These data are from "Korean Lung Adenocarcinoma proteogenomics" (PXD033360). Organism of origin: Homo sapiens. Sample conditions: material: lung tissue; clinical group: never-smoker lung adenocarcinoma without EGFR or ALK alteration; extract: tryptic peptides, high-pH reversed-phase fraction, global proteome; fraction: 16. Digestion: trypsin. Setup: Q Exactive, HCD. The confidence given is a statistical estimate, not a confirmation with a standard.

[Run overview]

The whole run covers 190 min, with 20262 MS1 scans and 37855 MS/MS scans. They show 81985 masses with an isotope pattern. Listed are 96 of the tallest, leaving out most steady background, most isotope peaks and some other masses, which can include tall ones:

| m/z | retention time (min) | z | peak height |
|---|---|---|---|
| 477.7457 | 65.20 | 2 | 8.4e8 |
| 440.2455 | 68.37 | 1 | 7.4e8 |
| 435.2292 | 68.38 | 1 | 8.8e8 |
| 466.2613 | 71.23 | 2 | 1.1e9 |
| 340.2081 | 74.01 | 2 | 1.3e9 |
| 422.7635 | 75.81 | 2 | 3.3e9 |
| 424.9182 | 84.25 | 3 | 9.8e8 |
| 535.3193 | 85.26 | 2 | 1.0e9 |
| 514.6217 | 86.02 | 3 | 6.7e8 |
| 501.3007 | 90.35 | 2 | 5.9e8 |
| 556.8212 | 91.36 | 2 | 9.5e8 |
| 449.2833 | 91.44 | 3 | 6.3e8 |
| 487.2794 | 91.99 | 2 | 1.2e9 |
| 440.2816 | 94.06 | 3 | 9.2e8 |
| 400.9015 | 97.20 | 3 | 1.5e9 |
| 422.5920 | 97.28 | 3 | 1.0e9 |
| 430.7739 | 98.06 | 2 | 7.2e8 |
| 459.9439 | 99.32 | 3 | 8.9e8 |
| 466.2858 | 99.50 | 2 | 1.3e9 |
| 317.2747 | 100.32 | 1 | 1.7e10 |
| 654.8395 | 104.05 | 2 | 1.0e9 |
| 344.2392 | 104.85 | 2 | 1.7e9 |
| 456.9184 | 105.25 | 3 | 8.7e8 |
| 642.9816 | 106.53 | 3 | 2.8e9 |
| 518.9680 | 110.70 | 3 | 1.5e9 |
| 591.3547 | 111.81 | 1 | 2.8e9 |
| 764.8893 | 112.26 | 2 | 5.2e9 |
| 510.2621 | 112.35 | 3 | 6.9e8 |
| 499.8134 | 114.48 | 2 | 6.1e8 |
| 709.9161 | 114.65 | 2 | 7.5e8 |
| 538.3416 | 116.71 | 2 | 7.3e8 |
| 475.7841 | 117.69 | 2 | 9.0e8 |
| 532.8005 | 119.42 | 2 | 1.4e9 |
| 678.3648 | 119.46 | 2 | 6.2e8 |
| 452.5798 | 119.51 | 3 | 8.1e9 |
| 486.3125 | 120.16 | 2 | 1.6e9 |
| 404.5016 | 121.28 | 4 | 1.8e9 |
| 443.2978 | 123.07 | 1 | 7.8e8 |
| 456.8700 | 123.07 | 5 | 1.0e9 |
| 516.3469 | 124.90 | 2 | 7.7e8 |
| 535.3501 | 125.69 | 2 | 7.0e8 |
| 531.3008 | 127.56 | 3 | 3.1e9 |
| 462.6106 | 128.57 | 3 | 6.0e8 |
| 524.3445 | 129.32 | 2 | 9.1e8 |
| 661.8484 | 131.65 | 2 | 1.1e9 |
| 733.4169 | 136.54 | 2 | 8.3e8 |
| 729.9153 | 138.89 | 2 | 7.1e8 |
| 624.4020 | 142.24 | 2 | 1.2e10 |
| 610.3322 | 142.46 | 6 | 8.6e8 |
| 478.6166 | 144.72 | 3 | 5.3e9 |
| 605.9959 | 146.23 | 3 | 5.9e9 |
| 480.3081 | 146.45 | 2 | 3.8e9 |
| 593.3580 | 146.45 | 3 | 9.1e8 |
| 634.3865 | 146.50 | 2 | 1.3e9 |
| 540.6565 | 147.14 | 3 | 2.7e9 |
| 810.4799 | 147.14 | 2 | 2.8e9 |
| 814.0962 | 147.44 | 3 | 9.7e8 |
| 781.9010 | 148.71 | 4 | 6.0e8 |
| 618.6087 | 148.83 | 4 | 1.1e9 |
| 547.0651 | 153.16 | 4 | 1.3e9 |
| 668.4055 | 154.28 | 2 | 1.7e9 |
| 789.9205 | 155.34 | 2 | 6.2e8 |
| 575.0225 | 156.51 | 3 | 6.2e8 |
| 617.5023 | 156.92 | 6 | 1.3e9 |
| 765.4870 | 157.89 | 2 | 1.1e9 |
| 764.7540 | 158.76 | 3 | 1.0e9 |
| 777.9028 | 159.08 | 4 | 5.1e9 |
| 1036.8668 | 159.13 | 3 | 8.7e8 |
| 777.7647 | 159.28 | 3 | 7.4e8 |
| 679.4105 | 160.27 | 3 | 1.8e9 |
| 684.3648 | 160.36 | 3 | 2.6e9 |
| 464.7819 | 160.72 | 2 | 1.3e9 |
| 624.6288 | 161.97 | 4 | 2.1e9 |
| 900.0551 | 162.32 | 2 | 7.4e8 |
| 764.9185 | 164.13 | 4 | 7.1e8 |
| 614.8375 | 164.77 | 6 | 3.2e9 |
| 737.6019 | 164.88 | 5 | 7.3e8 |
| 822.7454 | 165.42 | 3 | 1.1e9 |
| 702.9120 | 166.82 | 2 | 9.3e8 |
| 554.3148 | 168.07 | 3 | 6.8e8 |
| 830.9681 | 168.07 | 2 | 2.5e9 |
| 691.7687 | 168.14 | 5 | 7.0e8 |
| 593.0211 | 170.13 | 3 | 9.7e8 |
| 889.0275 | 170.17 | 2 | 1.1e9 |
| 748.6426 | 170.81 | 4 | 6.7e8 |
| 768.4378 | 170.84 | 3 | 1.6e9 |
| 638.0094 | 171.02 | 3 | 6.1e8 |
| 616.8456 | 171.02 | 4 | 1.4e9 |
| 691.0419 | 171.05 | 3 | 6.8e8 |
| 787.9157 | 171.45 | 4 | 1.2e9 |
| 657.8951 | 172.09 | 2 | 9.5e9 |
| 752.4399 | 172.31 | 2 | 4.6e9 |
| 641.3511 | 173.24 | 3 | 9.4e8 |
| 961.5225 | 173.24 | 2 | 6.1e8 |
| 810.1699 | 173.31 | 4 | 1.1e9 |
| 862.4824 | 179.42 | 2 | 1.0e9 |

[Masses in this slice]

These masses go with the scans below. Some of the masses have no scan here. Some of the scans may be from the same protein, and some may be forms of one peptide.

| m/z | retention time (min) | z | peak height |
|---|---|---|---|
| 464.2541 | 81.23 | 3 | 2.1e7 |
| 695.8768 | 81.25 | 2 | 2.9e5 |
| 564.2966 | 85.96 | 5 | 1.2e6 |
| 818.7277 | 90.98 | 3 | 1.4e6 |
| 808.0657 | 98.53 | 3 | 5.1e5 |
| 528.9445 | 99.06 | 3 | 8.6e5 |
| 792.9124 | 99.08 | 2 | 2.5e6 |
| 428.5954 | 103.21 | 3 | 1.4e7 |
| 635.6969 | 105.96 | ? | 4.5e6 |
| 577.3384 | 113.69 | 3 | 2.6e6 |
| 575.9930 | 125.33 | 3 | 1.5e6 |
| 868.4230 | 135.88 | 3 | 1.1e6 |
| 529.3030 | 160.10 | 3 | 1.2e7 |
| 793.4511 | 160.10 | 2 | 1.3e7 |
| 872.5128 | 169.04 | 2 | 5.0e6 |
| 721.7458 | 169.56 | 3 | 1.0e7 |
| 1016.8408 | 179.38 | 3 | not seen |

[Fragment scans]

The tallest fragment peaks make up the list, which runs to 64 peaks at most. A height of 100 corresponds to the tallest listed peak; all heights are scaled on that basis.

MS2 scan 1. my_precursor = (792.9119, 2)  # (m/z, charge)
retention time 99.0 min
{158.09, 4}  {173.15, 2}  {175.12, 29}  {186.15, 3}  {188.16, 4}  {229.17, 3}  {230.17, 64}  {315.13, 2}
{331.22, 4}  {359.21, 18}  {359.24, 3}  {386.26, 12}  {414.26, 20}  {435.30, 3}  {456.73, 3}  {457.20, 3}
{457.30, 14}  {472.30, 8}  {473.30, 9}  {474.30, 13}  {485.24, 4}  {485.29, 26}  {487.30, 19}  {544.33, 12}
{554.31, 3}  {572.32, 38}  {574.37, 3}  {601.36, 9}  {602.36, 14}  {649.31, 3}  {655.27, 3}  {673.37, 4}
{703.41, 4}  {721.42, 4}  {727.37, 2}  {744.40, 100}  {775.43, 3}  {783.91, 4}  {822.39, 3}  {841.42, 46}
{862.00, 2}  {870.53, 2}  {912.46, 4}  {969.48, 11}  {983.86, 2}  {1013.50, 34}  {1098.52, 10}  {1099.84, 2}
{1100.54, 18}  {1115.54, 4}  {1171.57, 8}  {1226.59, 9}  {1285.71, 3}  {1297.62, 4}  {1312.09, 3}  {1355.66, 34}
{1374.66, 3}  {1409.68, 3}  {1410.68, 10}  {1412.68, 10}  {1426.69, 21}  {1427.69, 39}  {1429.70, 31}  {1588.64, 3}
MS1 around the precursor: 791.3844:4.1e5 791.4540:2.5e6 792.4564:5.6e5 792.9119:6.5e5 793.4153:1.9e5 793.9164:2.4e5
Putative peptide: [TMT6plex]-PSASPGDAGEQAIR (0.99)
Fragment assignments:
{158.09, 4}(y1-NH3)  {173.15, 2}(n/a)  {175.12, 29}(y1)  {186.15, 3}(n/a)  {188.16, 4}(n/a)  {229.17, 3}(n/a)  {230.17, 64}(tag ion)  {315.13, 2}(int(GEQ))
{331.22, 4}(n/a)  {359.21, 18}(n/a)  {359.24, 3}(y3)  {386.26, 12}(a2)  {414.26, 20}(b2)  {435.30, 3}(n/a)  {456.73, 3}(n/a)  {457.20, 3}(n/a)
{457.30, 14}(a3)  {472.30, 8}(n/a)  {473.30, 9}(n/a)  {474.30, 13}(n/a)  {485.24, 4}(n/a)  {485.29, 26}(b3)  {487.30, 19}(y4)  {544.33, 12}(a4)
{554.31, 3}(b4-H2O)  {572.32, 38}(b4)  {574.37, 3}(n/a)  {601.36, 9}(n/a)  {602.36, 14}(n/a)  {649.31, 3}(n/a)  {655.27, 3}(n/a)  {673.37, 4}(y6)
{703.41, 4}(n/a)  {721.42, 4}(n/a)  {727.37, 2}(y7-NH3)  {744.40, 100}(y7)  {775.43, 3}(n/a)  {783.91, 4}(precursor-H2O²⁺)  {822.39, 3}(n/a)  {841.42, 46}(b7)
{862.00, 2}(n/a)  {870.53, 2}(n/a)  {912.46, 4}(b8)  {969.48, 11}(b9)  {983.86, 2}(n/a)  {1013.50, 34}(y10)  {1098.52, 10}(b10)  {1099.84, 2}(n/a)
{1100.54, 18}(y11)  {1115.54, 4}(n/a)  {1171.57, 8}(y12)  {1226.59, 9}(b11)  {1285.71, 3}(n/a)  {1297.62, 4}(b12)  {1312.09, 3}(n/a)  {1355.66, 34}(n/a)
{1374.66, 3}(n/a)  {1409.68, 3}(n/a)  {1410.68, 10}(n/a)  {1412.68, 10}(n/a)  {1426.69, 21}(n/a)  {1427.69, 39}(n/a)  {1429.70, 31}(n/a)  {1588.64, 3}(n/a)

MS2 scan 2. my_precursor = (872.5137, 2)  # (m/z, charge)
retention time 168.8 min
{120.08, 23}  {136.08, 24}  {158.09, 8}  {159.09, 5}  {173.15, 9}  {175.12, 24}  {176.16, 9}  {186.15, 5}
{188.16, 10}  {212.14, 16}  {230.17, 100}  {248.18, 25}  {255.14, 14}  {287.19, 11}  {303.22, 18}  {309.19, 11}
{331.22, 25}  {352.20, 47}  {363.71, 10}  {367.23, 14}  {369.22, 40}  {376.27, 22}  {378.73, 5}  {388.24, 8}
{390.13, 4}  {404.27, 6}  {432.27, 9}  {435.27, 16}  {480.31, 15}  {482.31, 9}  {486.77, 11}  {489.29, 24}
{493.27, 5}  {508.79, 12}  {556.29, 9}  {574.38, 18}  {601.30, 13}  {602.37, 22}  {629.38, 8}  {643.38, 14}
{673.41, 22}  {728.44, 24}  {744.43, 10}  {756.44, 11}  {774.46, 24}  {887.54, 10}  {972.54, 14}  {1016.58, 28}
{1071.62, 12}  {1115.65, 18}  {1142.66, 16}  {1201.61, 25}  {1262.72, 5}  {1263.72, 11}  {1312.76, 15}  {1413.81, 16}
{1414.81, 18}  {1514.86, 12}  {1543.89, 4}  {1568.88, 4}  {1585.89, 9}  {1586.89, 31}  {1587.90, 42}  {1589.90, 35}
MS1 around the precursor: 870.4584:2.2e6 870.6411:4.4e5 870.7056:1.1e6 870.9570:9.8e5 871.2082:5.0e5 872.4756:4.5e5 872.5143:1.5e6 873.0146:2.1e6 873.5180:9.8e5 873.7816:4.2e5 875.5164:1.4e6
Putative peptide: [TMT6plex]-TTGIATIEVFLPPR (0.99)
Fragment assignments:
{120.08, 23}(imm F)  {136.08, 24}(n/a)  {158.09, 8}(y1-NH3)  {159.09, 5}(n/a)  {173.15, 9}(n/a)  {175.12, 24}(y1)  {176.16, 9}(n/a)  {186.15, 5}(n/a)
{188.16, 10}(n/a)  {212.14, 16}(n/a)  {230.17, 100}(tag ion)  {248.18, 25}(n/a)  {255.14, 14}(y2-NH3)  {287.19, 11}(n/a)  {303.22, 18}(a1)  {309.19, 11}(n/a)
{331.22, 25}(b1)  {352.20, 47}(y3-NH3)  {363.71, 10}(n/a)  {367.23, 14}(n/a)  {369.22, 40}(y3)  {376.27, 22}(n/a)  {378.73, 5}(n/a)  {388.24, 8}(n/a)
{390.13, 4}(n/a)  {404.27, 6}(a2)  {432.27, 9}(b2)  {435.27, 16}(n/a)  {480.31, 15}(n/a)  {482.31, 9}(y4)  {486.77, 11}(n/a)  {489.29, 24}(b3)
{493.27, 5}(n/a)  {508.79, 12}(n/a)  {556.29, 9}(n/a)  {574.38, 18}(a4)  {601.30, 13}(n/a)  {602.37, 22}(b4)  {629.38, 8}(y5)  {643.38, 14}(n/a)
{673.41, 22}(b5)  {728.44, 24}(y6)  {744.43, 10}(n/a)  {756.44, 11}(b6-H2O)  {774.46, 24}(b6)  {887.54, 10}(b7)  {972.54, 14}(n/a)  {1016.58, 28}(b8)
{1071.62, 12}(y9)  {1115.65, 18}(b9)  {1142.66, 16}(y10)  {1201.61, 25}(n/a)  {1262.72, 5}(b10)  {1263.72, 11}(n/a)  {1312.76, 15}(y12)  {1413.81, 16}(y13)
{1414.81, 18}(y13+i)  {1514.86, 12}(n/a)  {1543.89, 4}(n/a)  {1568.88, 4}(n/a)  {1585.89, 9}(n/a)  {1586.89, 31}(n/a)  {1587.90, 42}(n/a)  {1589.90, 35}(n/a)

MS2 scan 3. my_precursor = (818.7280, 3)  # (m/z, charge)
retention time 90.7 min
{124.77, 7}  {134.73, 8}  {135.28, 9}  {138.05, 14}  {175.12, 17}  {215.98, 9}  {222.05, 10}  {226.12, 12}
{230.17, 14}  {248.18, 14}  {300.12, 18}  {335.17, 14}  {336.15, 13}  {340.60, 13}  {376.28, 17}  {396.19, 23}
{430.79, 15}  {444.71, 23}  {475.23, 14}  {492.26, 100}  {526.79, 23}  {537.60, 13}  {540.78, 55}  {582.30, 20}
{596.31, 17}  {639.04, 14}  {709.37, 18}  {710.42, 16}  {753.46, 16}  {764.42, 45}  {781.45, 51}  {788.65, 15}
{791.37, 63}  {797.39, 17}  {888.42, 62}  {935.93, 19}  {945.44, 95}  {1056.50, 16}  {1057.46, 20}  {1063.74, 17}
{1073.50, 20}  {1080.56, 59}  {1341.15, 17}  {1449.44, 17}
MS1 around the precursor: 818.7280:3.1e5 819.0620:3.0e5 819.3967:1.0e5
Putative peptide: [TMT6plex]-RGPP[Oxidation]GAP[Oxidation]GEM[Oxidation]GPQGPP[Oxidation]GEP[Oxidation]GFR (0.30)
Fragment assignments:
{124.77, 7}(n/a)  {134.73, 8}(n/a)  {135.28, 9}(n/a)  {138.05, 14}(n/a)  {175.12, 17}(y1)  {215.98, 9}(n/a)  {222.05, 10}(n/a)  {226.12, 12}(int(PQ))
{230.17, 14}(tag ion)  {248.18, 14}(n/a)  {300.12, 18}(int(P[Oxidation]GE))  {335.17, 14}(n/a)  {336.15, 13}(n/a)  {340.60, 13}(n/a)  {376.28, 17}(n/a)  {396.19, 23}(y7²⁺)
{430.79, 15}(n/a)  {444.71, 23}(y8²⁺)  {475.23, 14}(y4-NH3)  {492.26, 100}(y4)  {526.79, 23}(n/a)  {537.60, 13}(n/a)  {540.78, 55}(b9²⁺)  {582.30, 20}(n/a)
{596.31, 17}(n/a)  {639.04, 14}(n/a)  {709.37, 18}(n/a)  {710.42, 16}(b5)  {753.46, 16}(a6)  {764.42, 45}(b6-NH3)  {781.45, 51}(b6)  {788.65, 15}(n/a)
{791.37, 63}(y7)  {797.39, 17}(precursor-CH4SO³⁺)  {888.42, 62}(y8)  {935.93, 19}(n/a)  {945.44, 95}(y9)  {1056.50, 16}(n/a)  {1057.46, 20}(n/a)  {1063.74, 17}(n/a)
{1073.50, 20}(y10)  {1080.56, 59}(b9)  {1341.15, 17}(n/a)  {1449.44, 17}(n/a)

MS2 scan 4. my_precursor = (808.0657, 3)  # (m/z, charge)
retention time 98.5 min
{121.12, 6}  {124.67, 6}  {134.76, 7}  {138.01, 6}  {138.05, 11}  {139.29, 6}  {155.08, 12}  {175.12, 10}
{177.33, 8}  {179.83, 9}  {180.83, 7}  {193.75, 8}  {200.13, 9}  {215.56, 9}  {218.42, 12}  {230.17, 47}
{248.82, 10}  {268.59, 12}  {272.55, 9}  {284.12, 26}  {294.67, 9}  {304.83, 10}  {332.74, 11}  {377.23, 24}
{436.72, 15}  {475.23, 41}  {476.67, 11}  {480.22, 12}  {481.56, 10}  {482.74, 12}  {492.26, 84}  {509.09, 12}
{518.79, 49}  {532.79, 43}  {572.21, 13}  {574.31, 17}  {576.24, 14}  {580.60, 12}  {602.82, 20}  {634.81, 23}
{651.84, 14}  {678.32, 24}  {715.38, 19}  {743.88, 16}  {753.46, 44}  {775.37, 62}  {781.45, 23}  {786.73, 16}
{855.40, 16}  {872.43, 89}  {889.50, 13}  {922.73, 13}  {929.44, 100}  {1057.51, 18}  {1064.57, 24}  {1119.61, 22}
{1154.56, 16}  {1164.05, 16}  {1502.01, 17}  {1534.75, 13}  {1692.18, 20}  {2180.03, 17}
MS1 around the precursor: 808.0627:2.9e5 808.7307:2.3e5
Putative peptide: [TMT6plex]-RGPP[Oxidation]GAPGEM[Oxidation]GPQGPPGEP[Oxidation]GFR (0.35)
Fragment assignments:
{121.12, 6}(n/a)  {124.67, 6}(n/a)  {134.76, 7}(n/a)  {138.01, 6}(n/a)  {138.05, 11}(n/a)  {139.29, 6}(n/a)  {155.08, 12}(int(GP))  {175.12, 10}(y1)
{177.33, 8}(n/a)  {179.83, 9}(n/a)  {180.83, 7}(n/a)  {193.75, 8}(n/a)  {200.13, 9}(n/a)  {215.56, 9}(n/a)  {218.42, 12}(n/a)  {230.17, 47}(tag ion)
{248.82, 10}(n/a)  {268.59, 12}(n/a)  {272.55, 9}(n/a)  {284.12, 26}(int(PGE))  {294.67, 9}(n/a)  {304.83, 10}(n/a)  {332.74, 11}(n/a)  {377.23, 24}(n/a)
{436.72, 15}(y8²⁺)  {475.23, 41}(y4-NH3)  {476.67, 11}(n/a)  {480.22, 12}(n/a)  {481.56, 10}(n/a)  {482.74, 12}(n/a)  {492.26, 84}(y4)  {509.09, 12}(n/a)
{518.79, 49}(n/a)  {532.79, 43}(b9²⁺)  {572.21, 13}(n/a)  {574.31, 17}(n/a)  {576.24, 14}(n/a)  {580.60, 12}(n/a)  {602.82, 20}(n/a)  {634.81, 23}(b11²⁺)
{651.84, 14}(n/a)  {678.32, 24}(y6)  {715.38, 19}(n/a)  {743.88, 16}(n/a)  {753.46, 44}(a6)  {775.37, 62}(y7)  {781.45, 23}(b6)  {786.73, 16}(precursor-CH4SO³⁺)
{855.40, 16}(y8-NH3)  {872.43, 89}(y8)  {889.50, 13}(n/a)  {922.73, 13}(n/a)  {929.44, 100}(y9)  {1057.51, 18}(y10)  {1064.57, 24}(b9)  {1119.61, 22}(n/a)
{1154.56, 16}(y11)  {1164.05, 16}(n/a)  {1502.01, 17}(n/a)  {1534.75, 13}(n/a)  {1692.18, 20}(n/a)  {2180.03, 17}(n/a)

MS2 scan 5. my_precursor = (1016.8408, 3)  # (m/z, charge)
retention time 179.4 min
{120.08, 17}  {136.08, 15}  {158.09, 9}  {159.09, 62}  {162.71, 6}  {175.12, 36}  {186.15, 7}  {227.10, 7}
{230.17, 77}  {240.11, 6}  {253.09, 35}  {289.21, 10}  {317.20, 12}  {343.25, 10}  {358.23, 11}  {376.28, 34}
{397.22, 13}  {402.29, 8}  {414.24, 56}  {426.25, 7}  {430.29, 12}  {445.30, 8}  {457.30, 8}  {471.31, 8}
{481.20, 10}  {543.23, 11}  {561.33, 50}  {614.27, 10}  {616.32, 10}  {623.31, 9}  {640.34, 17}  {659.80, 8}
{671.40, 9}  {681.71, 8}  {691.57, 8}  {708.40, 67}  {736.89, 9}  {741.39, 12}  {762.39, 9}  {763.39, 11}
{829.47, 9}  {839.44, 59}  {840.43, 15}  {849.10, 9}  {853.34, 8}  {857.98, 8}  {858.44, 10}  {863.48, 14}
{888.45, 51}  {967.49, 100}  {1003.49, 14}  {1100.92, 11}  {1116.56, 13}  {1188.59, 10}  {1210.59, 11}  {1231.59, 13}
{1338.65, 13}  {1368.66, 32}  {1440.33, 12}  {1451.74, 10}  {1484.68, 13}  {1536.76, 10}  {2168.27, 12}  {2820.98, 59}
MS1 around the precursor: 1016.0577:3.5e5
Putative peptide: [TMT6plex]-SLMFMQWGQLLDHDLDFTPEPAAR via the M+1 peak (0.99)
Fragment assignments:
{120.08, 17}(imm F)  {136.08, 15}(n/a)  {158.09, 9}(y1-NH3)  {159.09, 62}(imm W)  {162.71, 6}(n/a)  {175.12, 36}(y1)  {186.15, 7}(n/a)  {227.10, 7}(int(PE))
{230.17, 77}(tag ion)  {240.11, 6}(n/a)  {253.09, 35}(int(DH))  {289.21, 10}(a1)  {317.20, 12}(b1)  {343.25, 10}(n/a)  {358.23, 11}(n/a)  {376.28, 34}(n/a)
{397.22, 13}(y4-NH3)  {402.29, 8}(a2)  {414.24, 56}(y4)  {426.25, 7}(n/a)  {430.29, 12}(b2)  {445.30, 8}(n/a)  {457.30, 8}(n/a)  {471.31, 8}(n/a)
{481.20, 10}(int(LDHD))  {543.23, 11}(n/a)  {561.33, 50}(b3)  {614.27, 10}(n/a)  {616.32, 10}(n/a)  {623.31, 9}(y6-NH3)  {640.34, 17}(y6)  {659.80, 8}(n/a)
{671.40, 9}(n/a)  {681.71, 8}(n/a)  {691.57, 8}(n/a)  {708.40, 67}(b4)  {736.89, 9}(n/a)  {741.39, 12}(y7)  {762.39, 9}(n/a)  {763.39, 11}(n/a)
{829.47, 9}(n/a)  {839.44, 59}(b5)  {840.43, 15}(n/a)  {849.10, 9}(n/a)  {853.34, 8}(n/a)  {857.98, 8}(n/a)  {858.44, 10}(n/a)  {863.48, 14}(n/a)
{888.45, 51}(y8)  {967.49, 100}(b6)  {1003.49, 14}(y9)  {1100.92, 11}(n/a)  {1116.56, 13}(y10)  {1188.59, 10}(n/a)  {1210.59, 11}(b8)  {1231.59, 13}(y11)
{1338.65, 13}(b9)  {1368.66, 32}(y12)  {1440.33, 12}(n/a)  {1451.74, 10}(b10)  {1484.68, 13}(n/a)  {1536.76, 10}(n/a)  {2168.27, 12}(n/a)  {2820.98, 59}(n/a)

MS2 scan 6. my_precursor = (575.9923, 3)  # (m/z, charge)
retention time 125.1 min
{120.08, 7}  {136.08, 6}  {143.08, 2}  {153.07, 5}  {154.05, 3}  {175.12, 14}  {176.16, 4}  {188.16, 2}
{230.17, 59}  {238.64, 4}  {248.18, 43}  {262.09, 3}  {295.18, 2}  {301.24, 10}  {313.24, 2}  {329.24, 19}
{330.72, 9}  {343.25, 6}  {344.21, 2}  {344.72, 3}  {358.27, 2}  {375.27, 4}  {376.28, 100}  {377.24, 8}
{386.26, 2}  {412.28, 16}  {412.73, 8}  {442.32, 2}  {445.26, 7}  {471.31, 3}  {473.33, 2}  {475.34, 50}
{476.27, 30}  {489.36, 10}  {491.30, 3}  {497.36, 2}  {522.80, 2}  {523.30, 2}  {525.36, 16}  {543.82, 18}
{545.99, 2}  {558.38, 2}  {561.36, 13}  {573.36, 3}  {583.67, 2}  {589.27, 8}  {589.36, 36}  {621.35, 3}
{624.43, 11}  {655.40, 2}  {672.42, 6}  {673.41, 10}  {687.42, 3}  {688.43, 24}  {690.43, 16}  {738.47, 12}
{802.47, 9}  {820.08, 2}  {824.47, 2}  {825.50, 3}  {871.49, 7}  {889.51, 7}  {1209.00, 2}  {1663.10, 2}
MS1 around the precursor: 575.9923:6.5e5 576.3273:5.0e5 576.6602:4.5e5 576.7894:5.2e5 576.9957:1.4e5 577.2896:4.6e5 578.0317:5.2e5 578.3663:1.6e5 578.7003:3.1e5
Putative peptide: [TMT6plex]-VM[Oxidation]LVNSM[Oxidation]NTVK[TMT6plex] (0.99)
Fragment assignments:
{120.08, 7}(n/a)  {136.08, 6}(n/a)  {143.08, 2}(n/a)  {153.07, 5}(n/a)  {154.05, 3}(n/a)  {175.12, 14}(n/a)  {176.16, 4}(n/a)  {188.16, 2}(n/a)
{230.17, 59}(tag ion)  {238.64, 4}(n/a)  {248.18, 43}(n/a)  {262.09, 3}(int(M[Oxidation]N))  {295.18, 2}(n/a)  {301.24, 10}(a1)  {313.24, 2}(n/a)  {329.24, 19}(b1)
{330.72, 9}(n/a)  {343.25, 6}(n/a)  {344.21, 2}(n/a)  {344.72, 3}(n/a)  {358.27, 2}(y1-H2O)  {375.27, 4}(n/a)  {376.28, 100}(y1)  {377.24, 8}(n/a)
{386.26, 2}(n/a)  {412.28, 16}(b2-CH4SO)  {412.73, 8}(n/a)  {442.32, 2}(n/a)  {445.26, 7}(n/a)  {471.31, 3}(n/a)  {473.33, 2}(n/a)  {475.34, 50}(y2)
{476.27, 30}(b2)  {489.36, 10}(n/a)  {491.30, 3}(n/a)  {497.36, 2}(n/a)  {522.80, 2}(n/a)  {523.30, 2}(n/a)  {525.36, 16}(b3-CH4SO)  {543.82, 18}(n/a)
{545.99, 2}(n/a)  {558.38, 2}(y3-H2O)  {561.36, 13}(a3)  {573.36, 3}(n/a)  {583.67, 2}(n/a)  {589.27, 8}(n/a)  {589.36, 36}(b3)  {621.35, 3}(n/a)
{624.43, 11}(b4-CH4SO)  {655.40, 2}(n/a)  {672.42, 6}(y4-H2O)  {673.41, 10}(y4-NH3)  {687.42, 3}(n/a)  {688.43, 24}(b4)  {690.43, 16}(y4)  {738.47, 12}(b5-CH4SO)
{802.47, 9}(b5)  {820.08, 2}(n/a)  {824.47, 2}(n/a)  {825.50, 3}(b6-CH4SO)  {871.49, 7}(b6-H2O)  {889.51, 7}(b6)  {1209.00, 2}(n/a)  {1663.10, 2}(n/a)

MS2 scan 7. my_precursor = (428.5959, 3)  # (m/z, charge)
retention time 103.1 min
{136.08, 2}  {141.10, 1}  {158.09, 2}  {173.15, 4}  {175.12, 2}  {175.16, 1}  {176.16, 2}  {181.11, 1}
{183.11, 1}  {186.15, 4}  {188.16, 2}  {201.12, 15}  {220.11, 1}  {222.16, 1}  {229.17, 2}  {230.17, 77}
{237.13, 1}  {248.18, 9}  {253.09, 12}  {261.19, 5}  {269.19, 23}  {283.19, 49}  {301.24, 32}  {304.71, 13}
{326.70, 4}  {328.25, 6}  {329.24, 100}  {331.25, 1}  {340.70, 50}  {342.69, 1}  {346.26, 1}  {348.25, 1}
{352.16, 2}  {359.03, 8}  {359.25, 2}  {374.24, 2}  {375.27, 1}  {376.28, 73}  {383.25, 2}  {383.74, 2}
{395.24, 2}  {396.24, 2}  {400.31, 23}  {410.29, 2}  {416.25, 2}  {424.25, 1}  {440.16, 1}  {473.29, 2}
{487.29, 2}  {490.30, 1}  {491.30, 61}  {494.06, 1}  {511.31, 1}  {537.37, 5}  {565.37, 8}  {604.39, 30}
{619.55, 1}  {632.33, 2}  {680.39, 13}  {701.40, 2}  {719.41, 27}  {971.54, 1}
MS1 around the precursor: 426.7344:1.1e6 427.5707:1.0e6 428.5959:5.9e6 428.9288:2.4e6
Putative peptide: [TMT6plex]-VVHDLDK[TMT6plex] (0.99)
Fragment assignments:
{136.08, 2}(n/a)  {141.10, 1}(n/a)  {158.09, 2}(n/a)  {173.15, 4}(n/a)  {175.12, 2}(n/a)  {175.16, 1}(n/a)  {176.16, 2}(n/a)  {181.11, 1}(n/a)
{183.11, 1}(n/a)  {186.15, 4}(n/a)  {188.16, 2}(n/a)  {201.12, 15}(n/a)  {220.11, 1}(n/a)  {222.16, 1}(n/a)  {229.17, 2}(n/a)  {230.17, 77}(tag ion)
{237.13, 1}(int(VH))  {248.18, 9}(n/a)  {253.09, 12}(int(HD))  {261.19, 5}(n/a)  {269.19, 23}(n/a)  {283.19, 49}(b3²⁺)  {301.24, 32}(a1)  {304.71, 13}(n/a)
{326.70, 4}(n/a)  {328.25, 6}(n/a)  {329.24, 100}(b1)  {331.25, 1}(n/a)  {340.70, 50}(b4²⁺)  {342.69, 1}(n/a)  {346.26, 1}(n/a)  {348.25, 1}(n/a)
{352.16, 2}(int(VHD))  {359.03, 8}(n/a)  {359.25, 2}(y1-NH3)  {374.24, 2}(n/a)  {375.27, 1}(n/a)  {376.28, 73}(y1)  {383.25, 2}(n/a)  {383.74, 2}(n/a)
{395.24, 2}(n/a)  {396.24, 2}(n/a)  {400.31, 23}(a2)  {410.29, 2}(b2-H2O)  {416.25, 2}(n/a)  {424.25, 1}(n/a)  {440.16, 1}(n/a)  {473.29, 2}(y2-H2O)
{487.29, 2}(n/a)  {490.30, 1}(n/a)  {491.30, 61}(y2)  {494.06, 1}(n/a)  {511.31, 1}(n/a)  {537.37, 5}(a3)  {565.37, 8}(b3)  {604.39, 30}(y3)
{619.55, 1}(n/a)  {632.33, 2}(n/a)  {680.39, 13}(b4)  {701.40, 2}(y4-H2O)  {719.41, 27}(y4)  {971.54, 1}(n/a)

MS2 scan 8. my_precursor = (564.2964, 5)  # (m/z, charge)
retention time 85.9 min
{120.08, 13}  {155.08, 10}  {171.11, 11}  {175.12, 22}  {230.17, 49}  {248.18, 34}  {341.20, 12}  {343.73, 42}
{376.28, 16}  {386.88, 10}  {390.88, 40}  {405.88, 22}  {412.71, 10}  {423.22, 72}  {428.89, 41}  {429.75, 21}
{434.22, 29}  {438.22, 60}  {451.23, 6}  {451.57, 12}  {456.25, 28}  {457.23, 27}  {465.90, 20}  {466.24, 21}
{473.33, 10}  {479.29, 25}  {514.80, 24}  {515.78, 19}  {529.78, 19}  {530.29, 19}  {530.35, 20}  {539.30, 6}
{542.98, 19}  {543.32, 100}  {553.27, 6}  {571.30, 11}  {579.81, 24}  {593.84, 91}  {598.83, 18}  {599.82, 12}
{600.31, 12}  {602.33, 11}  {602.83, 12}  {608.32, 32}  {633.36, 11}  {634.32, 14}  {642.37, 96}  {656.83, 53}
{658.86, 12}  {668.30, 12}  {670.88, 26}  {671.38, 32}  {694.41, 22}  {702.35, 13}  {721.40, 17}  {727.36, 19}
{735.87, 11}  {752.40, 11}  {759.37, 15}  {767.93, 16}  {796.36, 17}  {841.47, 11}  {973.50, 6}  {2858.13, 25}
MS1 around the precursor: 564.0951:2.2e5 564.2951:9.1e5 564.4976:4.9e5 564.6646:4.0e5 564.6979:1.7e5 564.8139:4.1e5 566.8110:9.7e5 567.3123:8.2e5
Putative peptide: [TMT6plex]-GPRGEQGFM[Oxidation]GNTGPTGAVGDRGPK[TMT6plex] (0.99)
Fragment assignments:
{120.08, 13}(imm F)  {155.08, 10}(n/a)  {171.11, 11}(n/a)  {175.12, 22}(n/a)  {230.17, 49}(tag ion)  {248.18, 34}(n/a)  {341.20, 12}(n/a)  {343.73, 42}(y4²⁺)
{376.28, 16}(y1)  {386.88, 10}(n/a)  {390.88, 40}(n/a)  {405.88, 22}(n/a)  {412.71, 10}(n/a)  {423.22, 72}(n/a)  {428.89, 41}(n/a)  {429.75, 21}(y6²⁺)
{434.22, 29}(n/a)  {438.22, 60}(n/a)  {451.23, 6}(n/a)  {451.57, 12}(n/a)  {456.25, 28}(b7²⁺)  {457.23, 27}(n/a)  {465.90, 20}(n/a)  {466.24, 21}(n/a)
{473.33, 10}(y2)  {479.29, 25}(y7²⁺)  {514.80, 24}(y8²⁺)  {515.78, 19}(n/a)  {529.78, 19}(b8²⁺)  {530.29, 19}(b8²⁺+i)  {530.35, 20}(y3)  {539.30, 6}(n/a)
{542.98, 19}(n/a)  {543.32, 100}(y9²⁺)  {553.27, 6}(n/a)  {571.30, 11}(n/a)  {579.81, 24}(n/a)  {593.84, 91}(y10²⁺)  {598.83, 18}(n/a)  {599.82, 12}(n/a)
{600.31, 12}(n/a)  {602.33, 11}(n/a)  {602.83, 12}(n/a)  {608.32, 32}(n/a)  {633.36, 11}(y11-H2O²⁺)  {634.32, 14}(n/a)  {642.37, 96}(y11²⁺)  {656.83, 53}(n/a)
{658.86, 12}(n/a)  {668.30, 12}(n/a)  {670.88, 26}(y12²⁺)  {671.38, 32}(y12²⁺+i)  {694.41, 22}(n/a)  {702.35, 13}(n/a)  {721.40, 17}(y13²⁺)  {727.36, 19}(n/a)
{735.87, 11}(n/a)  {752.40, 11}(n/a)  {759.37, 15}(n/a)  {767.93, 16}(n/a)  {796.36, 17}(n/a)  {841.47, 11}(y6-NH3)  {973.50, 6}(n/a)  {2858.13, 25}(n/a)

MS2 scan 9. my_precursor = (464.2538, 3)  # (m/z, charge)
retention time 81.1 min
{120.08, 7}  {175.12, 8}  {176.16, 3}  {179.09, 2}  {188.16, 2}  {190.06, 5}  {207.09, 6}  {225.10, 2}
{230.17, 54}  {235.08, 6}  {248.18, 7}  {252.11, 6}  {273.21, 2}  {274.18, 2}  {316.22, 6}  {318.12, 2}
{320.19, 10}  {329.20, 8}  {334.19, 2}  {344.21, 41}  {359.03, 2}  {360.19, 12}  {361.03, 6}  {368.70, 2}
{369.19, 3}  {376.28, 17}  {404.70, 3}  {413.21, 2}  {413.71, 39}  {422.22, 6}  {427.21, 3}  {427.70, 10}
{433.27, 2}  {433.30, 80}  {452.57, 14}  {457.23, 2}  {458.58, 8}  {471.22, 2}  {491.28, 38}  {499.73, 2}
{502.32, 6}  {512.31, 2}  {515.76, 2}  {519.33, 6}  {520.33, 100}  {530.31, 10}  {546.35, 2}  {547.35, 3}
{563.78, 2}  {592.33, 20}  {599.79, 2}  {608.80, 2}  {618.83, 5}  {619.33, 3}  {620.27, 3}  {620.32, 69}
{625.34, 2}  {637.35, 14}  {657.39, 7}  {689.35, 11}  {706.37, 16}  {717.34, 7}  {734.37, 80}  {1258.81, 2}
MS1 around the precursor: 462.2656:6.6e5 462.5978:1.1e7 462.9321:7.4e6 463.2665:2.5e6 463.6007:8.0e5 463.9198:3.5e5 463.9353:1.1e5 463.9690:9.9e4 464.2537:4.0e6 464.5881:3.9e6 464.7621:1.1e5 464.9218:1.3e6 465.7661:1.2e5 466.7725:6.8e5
Putative peptide: [TMT6plex]-NFENHSGK[TMT6plex] (0.99)
Fragment assignments:
{120.08, 7}(imm F)  {175.12, 8}(n/a)  {176.16, 3}(n/a)  {179.09, 2}(n/a)  {188.16, 2}(n/a)  {190.06, 5}(n/a)  {207.09, 6}(int(HS-H2O))  {225.10, 2}(int(HS))
{230.17, 54}(tag ion)  {235.08, 6}(n/a)  {248.18, 7}(n/a)  {252.11, 6}(int(NH))  {273.21, 2}(n/a)  {274.18, 2}(n/a)  {316.22, 6}(a1)  {318.12, 2}(n/a)
{320.19, 10}(y4-H2O²⁺)  {329.20, 8}(y4²⁺)  {334.19, 2}(n/a)  {344.21, 41}(b1)  {359.03, 2}(n/a)  {360.19, 12}(n/a)  {361.03, 6}(n/a)  {368.70, 2}(n/a)
{369.19, 3}(n/a)  {376.28, 17}(y1)  {404.70, 3}(n/a)  {413.21, 2}(n/a)  {413.71, 39}(n/a)  {422.22, 6}(n/a)  {427.21, 3}(b5-H2O²⁺)  {427.70, 10}(b5-NH3²⁺)
{433.27, 2}(n/a)  {433.30, 80}(y2)  {452.57, 14}(n/a)  {457.23, 2}(n/a)  {458.58, 8}(precursor-NH3³⁺)  {471.22, 2}(b6-NH3²⁺)  {491.28, 38}(b2)  {499.73, 2}(b7-NH3²⁺)
{502.32, 6}(y3-H2O)  {512.31, 2}(n/a)  {515.76, 2}(y7-NH3²⁺)  {519.33, 6}(n/a)  {520.33, 100}(y3)  {530.31, 10}(n/a)  {546.35, 2}(n/a)  {547.35, 3}(n/a)
{563.78, 2}(n/a)  {592.33, 20}(a3)  {599.79, 2}(n/a)  {608.80, 2}(n/a)  {618.83, 5}(n/a)  {619.33, 3}(n/a)  {620.27, 3}(n/a)  {620.32, 69}(b3)
{625.34, 2}(n/a)  {637.35, 14}(n/a)  {657.39, 7}(y4)  {689.35, 11}(n/a)  {706.37, 16}(a4)  {717.34, 7}(b4-NH3)  {734.37, 80}(b4)  {1258.81, 2}(n/a)

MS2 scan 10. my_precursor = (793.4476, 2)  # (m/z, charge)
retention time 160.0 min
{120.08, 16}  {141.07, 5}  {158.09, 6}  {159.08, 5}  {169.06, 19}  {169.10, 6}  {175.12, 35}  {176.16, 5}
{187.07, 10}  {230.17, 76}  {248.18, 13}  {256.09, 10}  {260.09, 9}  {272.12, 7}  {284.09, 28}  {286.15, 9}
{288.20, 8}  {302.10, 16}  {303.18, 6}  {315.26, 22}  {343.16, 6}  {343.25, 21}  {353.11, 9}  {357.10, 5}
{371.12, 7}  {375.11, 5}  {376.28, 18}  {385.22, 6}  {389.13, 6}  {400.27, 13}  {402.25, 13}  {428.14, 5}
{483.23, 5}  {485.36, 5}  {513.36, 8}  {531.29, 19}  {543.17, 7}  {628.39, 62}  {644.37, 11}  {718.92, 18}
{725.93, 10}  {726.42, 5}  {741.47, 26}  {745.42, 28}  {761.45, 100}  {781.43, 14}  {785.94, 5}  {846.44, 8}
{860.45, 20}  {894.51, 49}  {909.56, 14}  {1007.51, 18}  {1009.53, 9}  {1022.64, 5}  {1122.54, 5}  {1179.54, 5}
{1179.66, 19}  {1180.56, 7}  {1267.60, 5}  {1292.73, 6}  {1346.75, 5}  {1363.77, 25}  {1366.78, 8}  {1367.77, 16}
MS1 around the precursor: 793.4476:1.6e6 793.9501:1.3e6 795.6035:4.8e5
Putative peptide: [TMT6plex]-IGLDLPALNM[Oxidation]QR (0.99)
Fragment assignments:
{120.08, 16}(n/a)  {141.07, 5}(n/a)  {158.09, 6}(y1-NH3)  {159.08, 5}(n/a)  {169.06, 19}(n/a)  {169.10, 6}(n/a)  {175.12, 35}(y1)  {176.16, 5}(n/a)
{187.07, 10}(n/a)  {230.17, 76}(tag ion)  {248.18, 13}(n/a)  {256.09, 10}(n/a)  {260.09, 9}(n/a)  {272.12, 7}(n/a)  {284.09, 28}(n/a)  {286.15, 9}(y2-NH3)
{288.20, 8}(n/a)  {302.10, 16}(n/a)  {303.18, 6}(y2)  {315.26, 22}(a1)  {343.16, 6}(n/a)  {343.25, 21}(b1)  {353.11, 9}(n/a)  {357.10, 5}(n/a)
{371.12, 7}(n/a)  {375.11, 5}(n/a)  {376.28, 18}(n/a)  {385.22, 6}(n/a)  {389.13, 6}(n/a)  {400.27, 13}(b2)  {402.25, 13}(n/a)  {428.14, 5}(n/a)
{483.23, 5}(n/a)  {485.36, 5}(a3)  {513.36, 8}(b3)  {531.29, 19}(n/a)  {543.17, 7}(n/a)  {628.39, 62}(b4)  {644.37, 11}(n/a)  {718.92, 18}(n/a)
{725.93, 10}(n/a)  {726.42, 5}(n/a)  {741.47, 26}(b5)  {745.42, 28}(n/a)  {761.45, 100}(precursor-CH4SO²⁺)  {781.43, 14}(y7-CH4SO)  {785.94, 5}(n/a)  {846.44, 8}(n/a)
{860.45, 20}(n/a)  {894.51, 49}(y8-CH4SO)  {909.56, 14}(b7)  {1007.51, 18}(n/a)  {1009.53, 9}(y9-CH4SO)  {1022.64, 5}(b8)  {1122.54, 5}(n/a)  {1179.54, 5}(n/a)
{1179.66, 19}(n/a)  {1180.56, 7}(n/a)  {1267.60, 5}(n/a)  {1292.73, 6}(n/a)  {1346.75, 5}(n/a)  {1363.77, 25}(n/a)  {1366.78, 8}(n/a)  {1367.77, 16}(n/a)

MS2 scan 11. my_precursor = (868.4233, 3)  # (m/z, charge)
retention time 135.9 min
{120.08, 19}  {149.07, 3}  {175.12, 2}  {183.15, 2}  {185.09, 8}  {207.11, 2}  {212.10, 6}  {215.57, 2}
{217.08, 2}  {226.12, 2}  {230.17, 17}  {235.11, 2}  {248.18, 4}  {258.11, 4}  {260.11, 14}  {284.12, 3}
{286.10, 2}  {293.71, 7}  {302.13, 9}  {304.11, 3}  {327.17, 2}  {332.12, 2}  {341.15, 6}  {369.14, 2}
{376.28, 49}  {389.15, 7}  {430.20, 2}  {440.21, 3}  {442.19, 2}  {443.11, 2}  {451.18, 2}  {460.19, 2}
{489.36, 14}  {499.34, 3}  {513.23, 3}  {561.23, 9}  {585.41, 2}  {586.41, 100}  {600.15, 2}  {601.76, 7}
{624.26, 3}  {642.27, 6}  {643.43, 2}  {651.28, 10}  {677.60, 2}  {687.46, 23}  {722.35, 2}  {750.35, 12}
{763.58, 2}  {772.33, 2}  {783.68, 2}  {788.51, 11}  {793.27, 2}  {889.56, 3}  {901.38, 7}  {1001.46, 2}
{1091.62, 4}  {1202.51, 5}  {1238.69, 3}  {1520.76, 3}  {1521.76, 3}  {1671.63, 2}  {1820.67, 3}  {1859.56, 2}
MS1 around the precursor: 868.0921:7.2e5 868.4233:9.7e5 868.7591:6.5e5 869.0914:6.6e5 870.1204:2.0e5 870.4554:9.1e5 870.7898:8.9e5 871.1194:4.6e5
Putative peptide: MQEAM[Oxidation]TQEVSDVFSDTTTPIK[TMT6plex] (0.90)
Fragment assignments:
{120.08, 19}(imm F)  {149.07, 3}(n/a)  {175.12, 2}(n/a)  {183.15, 2}(n/a)  {185.09, 8}(n/a)  {207.11, 2}(int(FS-CO))  {212.10, 6}(n/a)  {215.57, 2}(n/a)
{217.08, 2}(int(DT))  {226.12, 2}(n/a)  {230.17, 17}(tag ion)  {235.11, 2}(int(FS))  {248.18, 4}(n/a)  {258.11, 4}(int(QE))  {260.11, 14}(b2)  {284.12, 3}(int(VSD-H2O))
{286.10, 2}(int(SDT-H2O))  {293.71, 7}(y3²⁺)  {302.13, 9}(int(VSD))  {304.11, 3}(int(SDT))  {327.17, 2}(n/a)  {332.12, 2}(n/a)  {341.15, 6}(n/a)  {369.14, 2}(n/a)
{376.28, 49}(y1)  {389.15, 7}(b3)  {430.20, 2}(n/a)  {440.21, 3}(n/a)  {442.19, 2}(n/a)  {443.11, 2}(n/a)  {451.18, 2}(int(FSDT))  {460.19, 2}(b4)
{489.36, 14}(y2)  {499.34, 3}(n/a)  {513.23, 3}(n/a)  {561.23, 9}(n/a)  {585.41, 2}(n/a)  {586.41, 100}(y3)  {600.15, 2}(n/a)  {601.76, 7}(n/a)
{624.26, 3}(n/a)  {642.27, 6}(n/a)  {643.43, 2}(n/a)  {651.28, 10}(n/a)  {677.60, 2}(n/a)  {687.46, 23}(y4)  {722.35, 2}(n/a)  {750.35, 12}(n/a)
{763.58, 2}(n/a)  {772.33, 2}(b7-CH4SO)  {783.68, 2}(n/a)  {788.51, 11}(y5)  {793.27, 2}(n/a)  {889.56, 3}(y6)  {901.38, 7}(b8-CH4SO)  {1001.46, 2}(n/a)
{1091.62, 4}(y8)  {1202.51, 5}(n/a)  {1238.69, 3}(y9)  {1520.76, 3}(n/a)  {1521.76, 3}(n/a)  {1671.63, 2}(n/a)  {1820.67, 3}(n/a)  {1859.56, 2}(n/a)

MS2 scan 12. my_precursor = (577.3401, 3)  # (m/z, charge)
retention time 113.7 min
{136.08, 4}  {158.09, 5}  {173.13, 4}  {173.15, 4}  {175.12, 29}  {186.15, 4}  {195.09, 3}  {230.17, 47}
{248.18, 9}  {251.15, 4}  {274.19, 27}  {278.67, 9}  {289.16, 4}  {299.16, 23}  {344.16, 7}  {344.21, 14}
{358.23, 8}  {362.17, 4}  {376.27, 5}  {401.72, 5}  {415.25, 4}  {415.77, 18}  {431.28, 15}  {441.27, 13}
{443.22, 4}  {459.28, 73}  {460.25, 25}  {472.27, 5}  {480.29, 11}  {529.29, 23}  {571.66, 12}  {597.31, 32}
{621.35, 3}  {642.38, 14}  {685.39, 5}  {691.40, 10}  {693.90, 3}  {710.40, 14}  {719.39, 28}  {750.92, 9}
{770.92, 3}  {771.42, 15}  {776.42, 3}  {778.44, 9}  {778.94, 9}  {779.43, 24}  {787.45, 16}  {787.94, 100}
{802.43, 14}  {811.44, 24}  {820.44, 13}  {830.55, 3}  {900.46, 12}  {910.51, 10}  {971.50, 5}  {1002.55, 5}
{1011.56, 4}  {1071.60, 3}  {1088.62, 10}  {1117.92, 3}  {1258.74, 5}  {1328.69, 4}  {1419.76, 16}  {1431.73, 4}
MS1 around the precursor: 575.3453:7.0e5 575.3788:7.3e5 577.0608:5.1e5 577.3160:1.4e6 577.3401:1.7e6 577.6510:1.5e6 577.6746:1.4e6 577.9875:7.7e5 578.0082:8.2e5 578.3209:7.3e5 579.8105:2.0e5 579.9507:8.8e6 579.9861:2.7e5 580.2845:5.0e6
Putative peptide: [TMT6plex]-NQGIEEALK[TMT6plex]NR (0.90)
Fragment assignments:
{136.08, 4}(n/a)  {158.09, 5}(y1-NH3)  {173.13, 4}(n/a)  {173.15, 4}(n/a)  {175.12, 29}(y1)  {186.15, 4}(n/a)  {195.09, 3}(n/a)  {230.17, 47}(tag ion)
{248.18, 9}(n/a)  {251.15, 4}(n/a)  {274.19, 27}(n/a)  {278.67, 9}(n/a)  {289.16, 4}(y2)  {299.16, 23}(n/a)  {344.16, 7}(n/a)  {344.21, 14}(b1)
{358.23, 8}(n/a)  {362.17, 4}(n/a)  {376.27, 5}(n/a)  {401.72, 5}(n/a)  {415.25, 4}(n/a)  {415.77, 18}(y5²⁺)  {431.28, 15}(n/a)  {441.27, 13}(n/a)
{443.22, 4}(n/a)  {459.28, 73}(n/a)  {460.25, 25}(n/a)  {472.27, 5}(b2)  {480.29, 11}(y6²⁺)  {529.29, 23}(b3)  {571.66, 12}(precursor-NH3³⁺)  {597.31, 32}(n/a)
{621.35, 3}(y9-NH3²⁺)  {642.38, 14}(b4)  {685.39, 5}(y10-NH3²⁺)  {691.40, 10}(n/a)  {693.90, 3}(y10²⁺)  {710.40, 14}(n/a)  {719.39, 28}(n/a)  {750.92, 9}(n/a)
{770.92, 3}(n/a)  {771.42, 15}(b5)  {776.42, 3}(n/a)  {778.44, 9}(b10²⁺)  {778.94, 9}(n/a)  {779.43, 24}(n/a)  {787.45, 16}(n/a)  {787.94, 100}(n/a)
{802.43, 14}(n/a)  {811.44, 24}(n/a)  {820.44, 13}(n/a)  {830.55, 3}(y5)  {900.46, 12}(b6)  {910.51, 10}(n/a)  {971.50, 5}(b7)  {1002.55, 5}(n/a)
{1011.56, 4}(n/a)  {1071.60, 3}(y7-NH3)  {1088.62, 10}(y7)  {1117.92, 3}(n/a)  {1258.74, 5}(y9)  {1328.69, 4}(n/a)  {1419.76, 16}(n/a)  {1431.73, 4}(n/a)
Looks chimeric with: [TMT6plex]-AGTPYTVTLHGEVR, charge 3, m/z 577.32; its peaks: y2 274.19, b2 358.23, b3 459.28, y4 460.25, y5 597.31, y6 710.40, b5 719.39, y7 811.44, b6 820.44, y8 910.51, y9 1011.56

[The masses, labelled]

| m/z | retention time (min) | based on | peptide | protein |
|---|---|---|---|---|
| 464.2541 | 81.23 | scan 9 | [TMT6plex]-NFENHSGK[TMT6plex] | VCL |
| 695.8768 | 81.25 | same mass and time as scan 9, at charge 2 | [TMT6plex]-NFENHSGK[TMT6plex] | VCL |
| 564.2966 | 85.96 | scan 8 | [TMT6plex]-GPRGEQGFM[Oxidation]GNTGPTGAVGDRGPK[TMT6plex] | COL4A2 |
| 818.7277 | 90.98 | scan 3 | [TMT6plex]-RGPP[Oxidation]GAP[Oxidation]GEM[Oxidation]GPQGPP[Oxidation]GEP[Oxidation]GFR (only a guess) | COL4A2, if the peptide is right |
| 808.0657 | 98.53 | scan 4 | [TMT6plex]-RGPP[Oxidation]GAPGEM[Oxidation]GPQGPPGEP[Oxidation]GFR (only a guess) | COL4A2, if the peptide is right |
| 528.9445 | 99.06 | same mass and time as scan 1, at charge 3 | [TMT6plex]-PSASPGDAGEQAIR | VCL |
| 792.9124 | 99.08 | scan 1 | [TMT6plex]-PSASPGDAGEQAIR | VCL |
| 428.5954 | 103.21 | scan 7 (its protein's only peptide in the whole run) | [TMT6plex]-VVHDLDK[TMT6plex] | OXA1L (rests on one peptide) |
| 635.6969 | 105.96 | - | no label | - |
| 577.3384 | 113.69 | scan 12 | [TMT6plex]-NQGIEEALK[TMT6plex]NR | VCL |
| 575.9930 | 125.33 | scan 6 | [TMT6plex]-VM[Oxidation]LVNSM[Oxidation]NTVK[TMT6plex] | VCL |
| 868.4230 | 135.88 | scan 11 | MQEAM[Oxidation]TQEVSDVFSDTTTPIK[TMT6plex] | VCL |
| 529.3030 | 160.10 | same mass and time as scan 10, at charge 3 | [TMT6plex]-IGLDLPALNM[Oxidation]QR | MPO |
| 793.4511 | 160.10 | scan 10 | [TMT6plex]-IGLDLPALNM[Oxidation]QR | MPO |
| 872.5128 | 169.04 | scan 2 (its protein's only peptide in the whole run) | [TMT6plex]-TTGIATIEVFLPPR | NUB1 (rests on one peptide) |
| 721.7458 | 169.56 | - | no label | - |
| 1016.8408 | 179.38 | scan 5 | [TMT6plex]-SLMFMQWGQLLDHDLDFTPEPAAR via the M+1 peak | MPO |

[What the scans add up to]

- Scans 1, 6, 9, 11 and 12: 5 peptides of Vinculin (VCL, P18206). These scans cover residues 189-199, 220-230, 287-300, 587-607 and 632-639 of its 1134 residues.
- Scans 5 and 10: 2 peptides of Myeloperoxidase (MPO, P05164). These scans cover residues 249-272 and 579-590 of its 745 residues.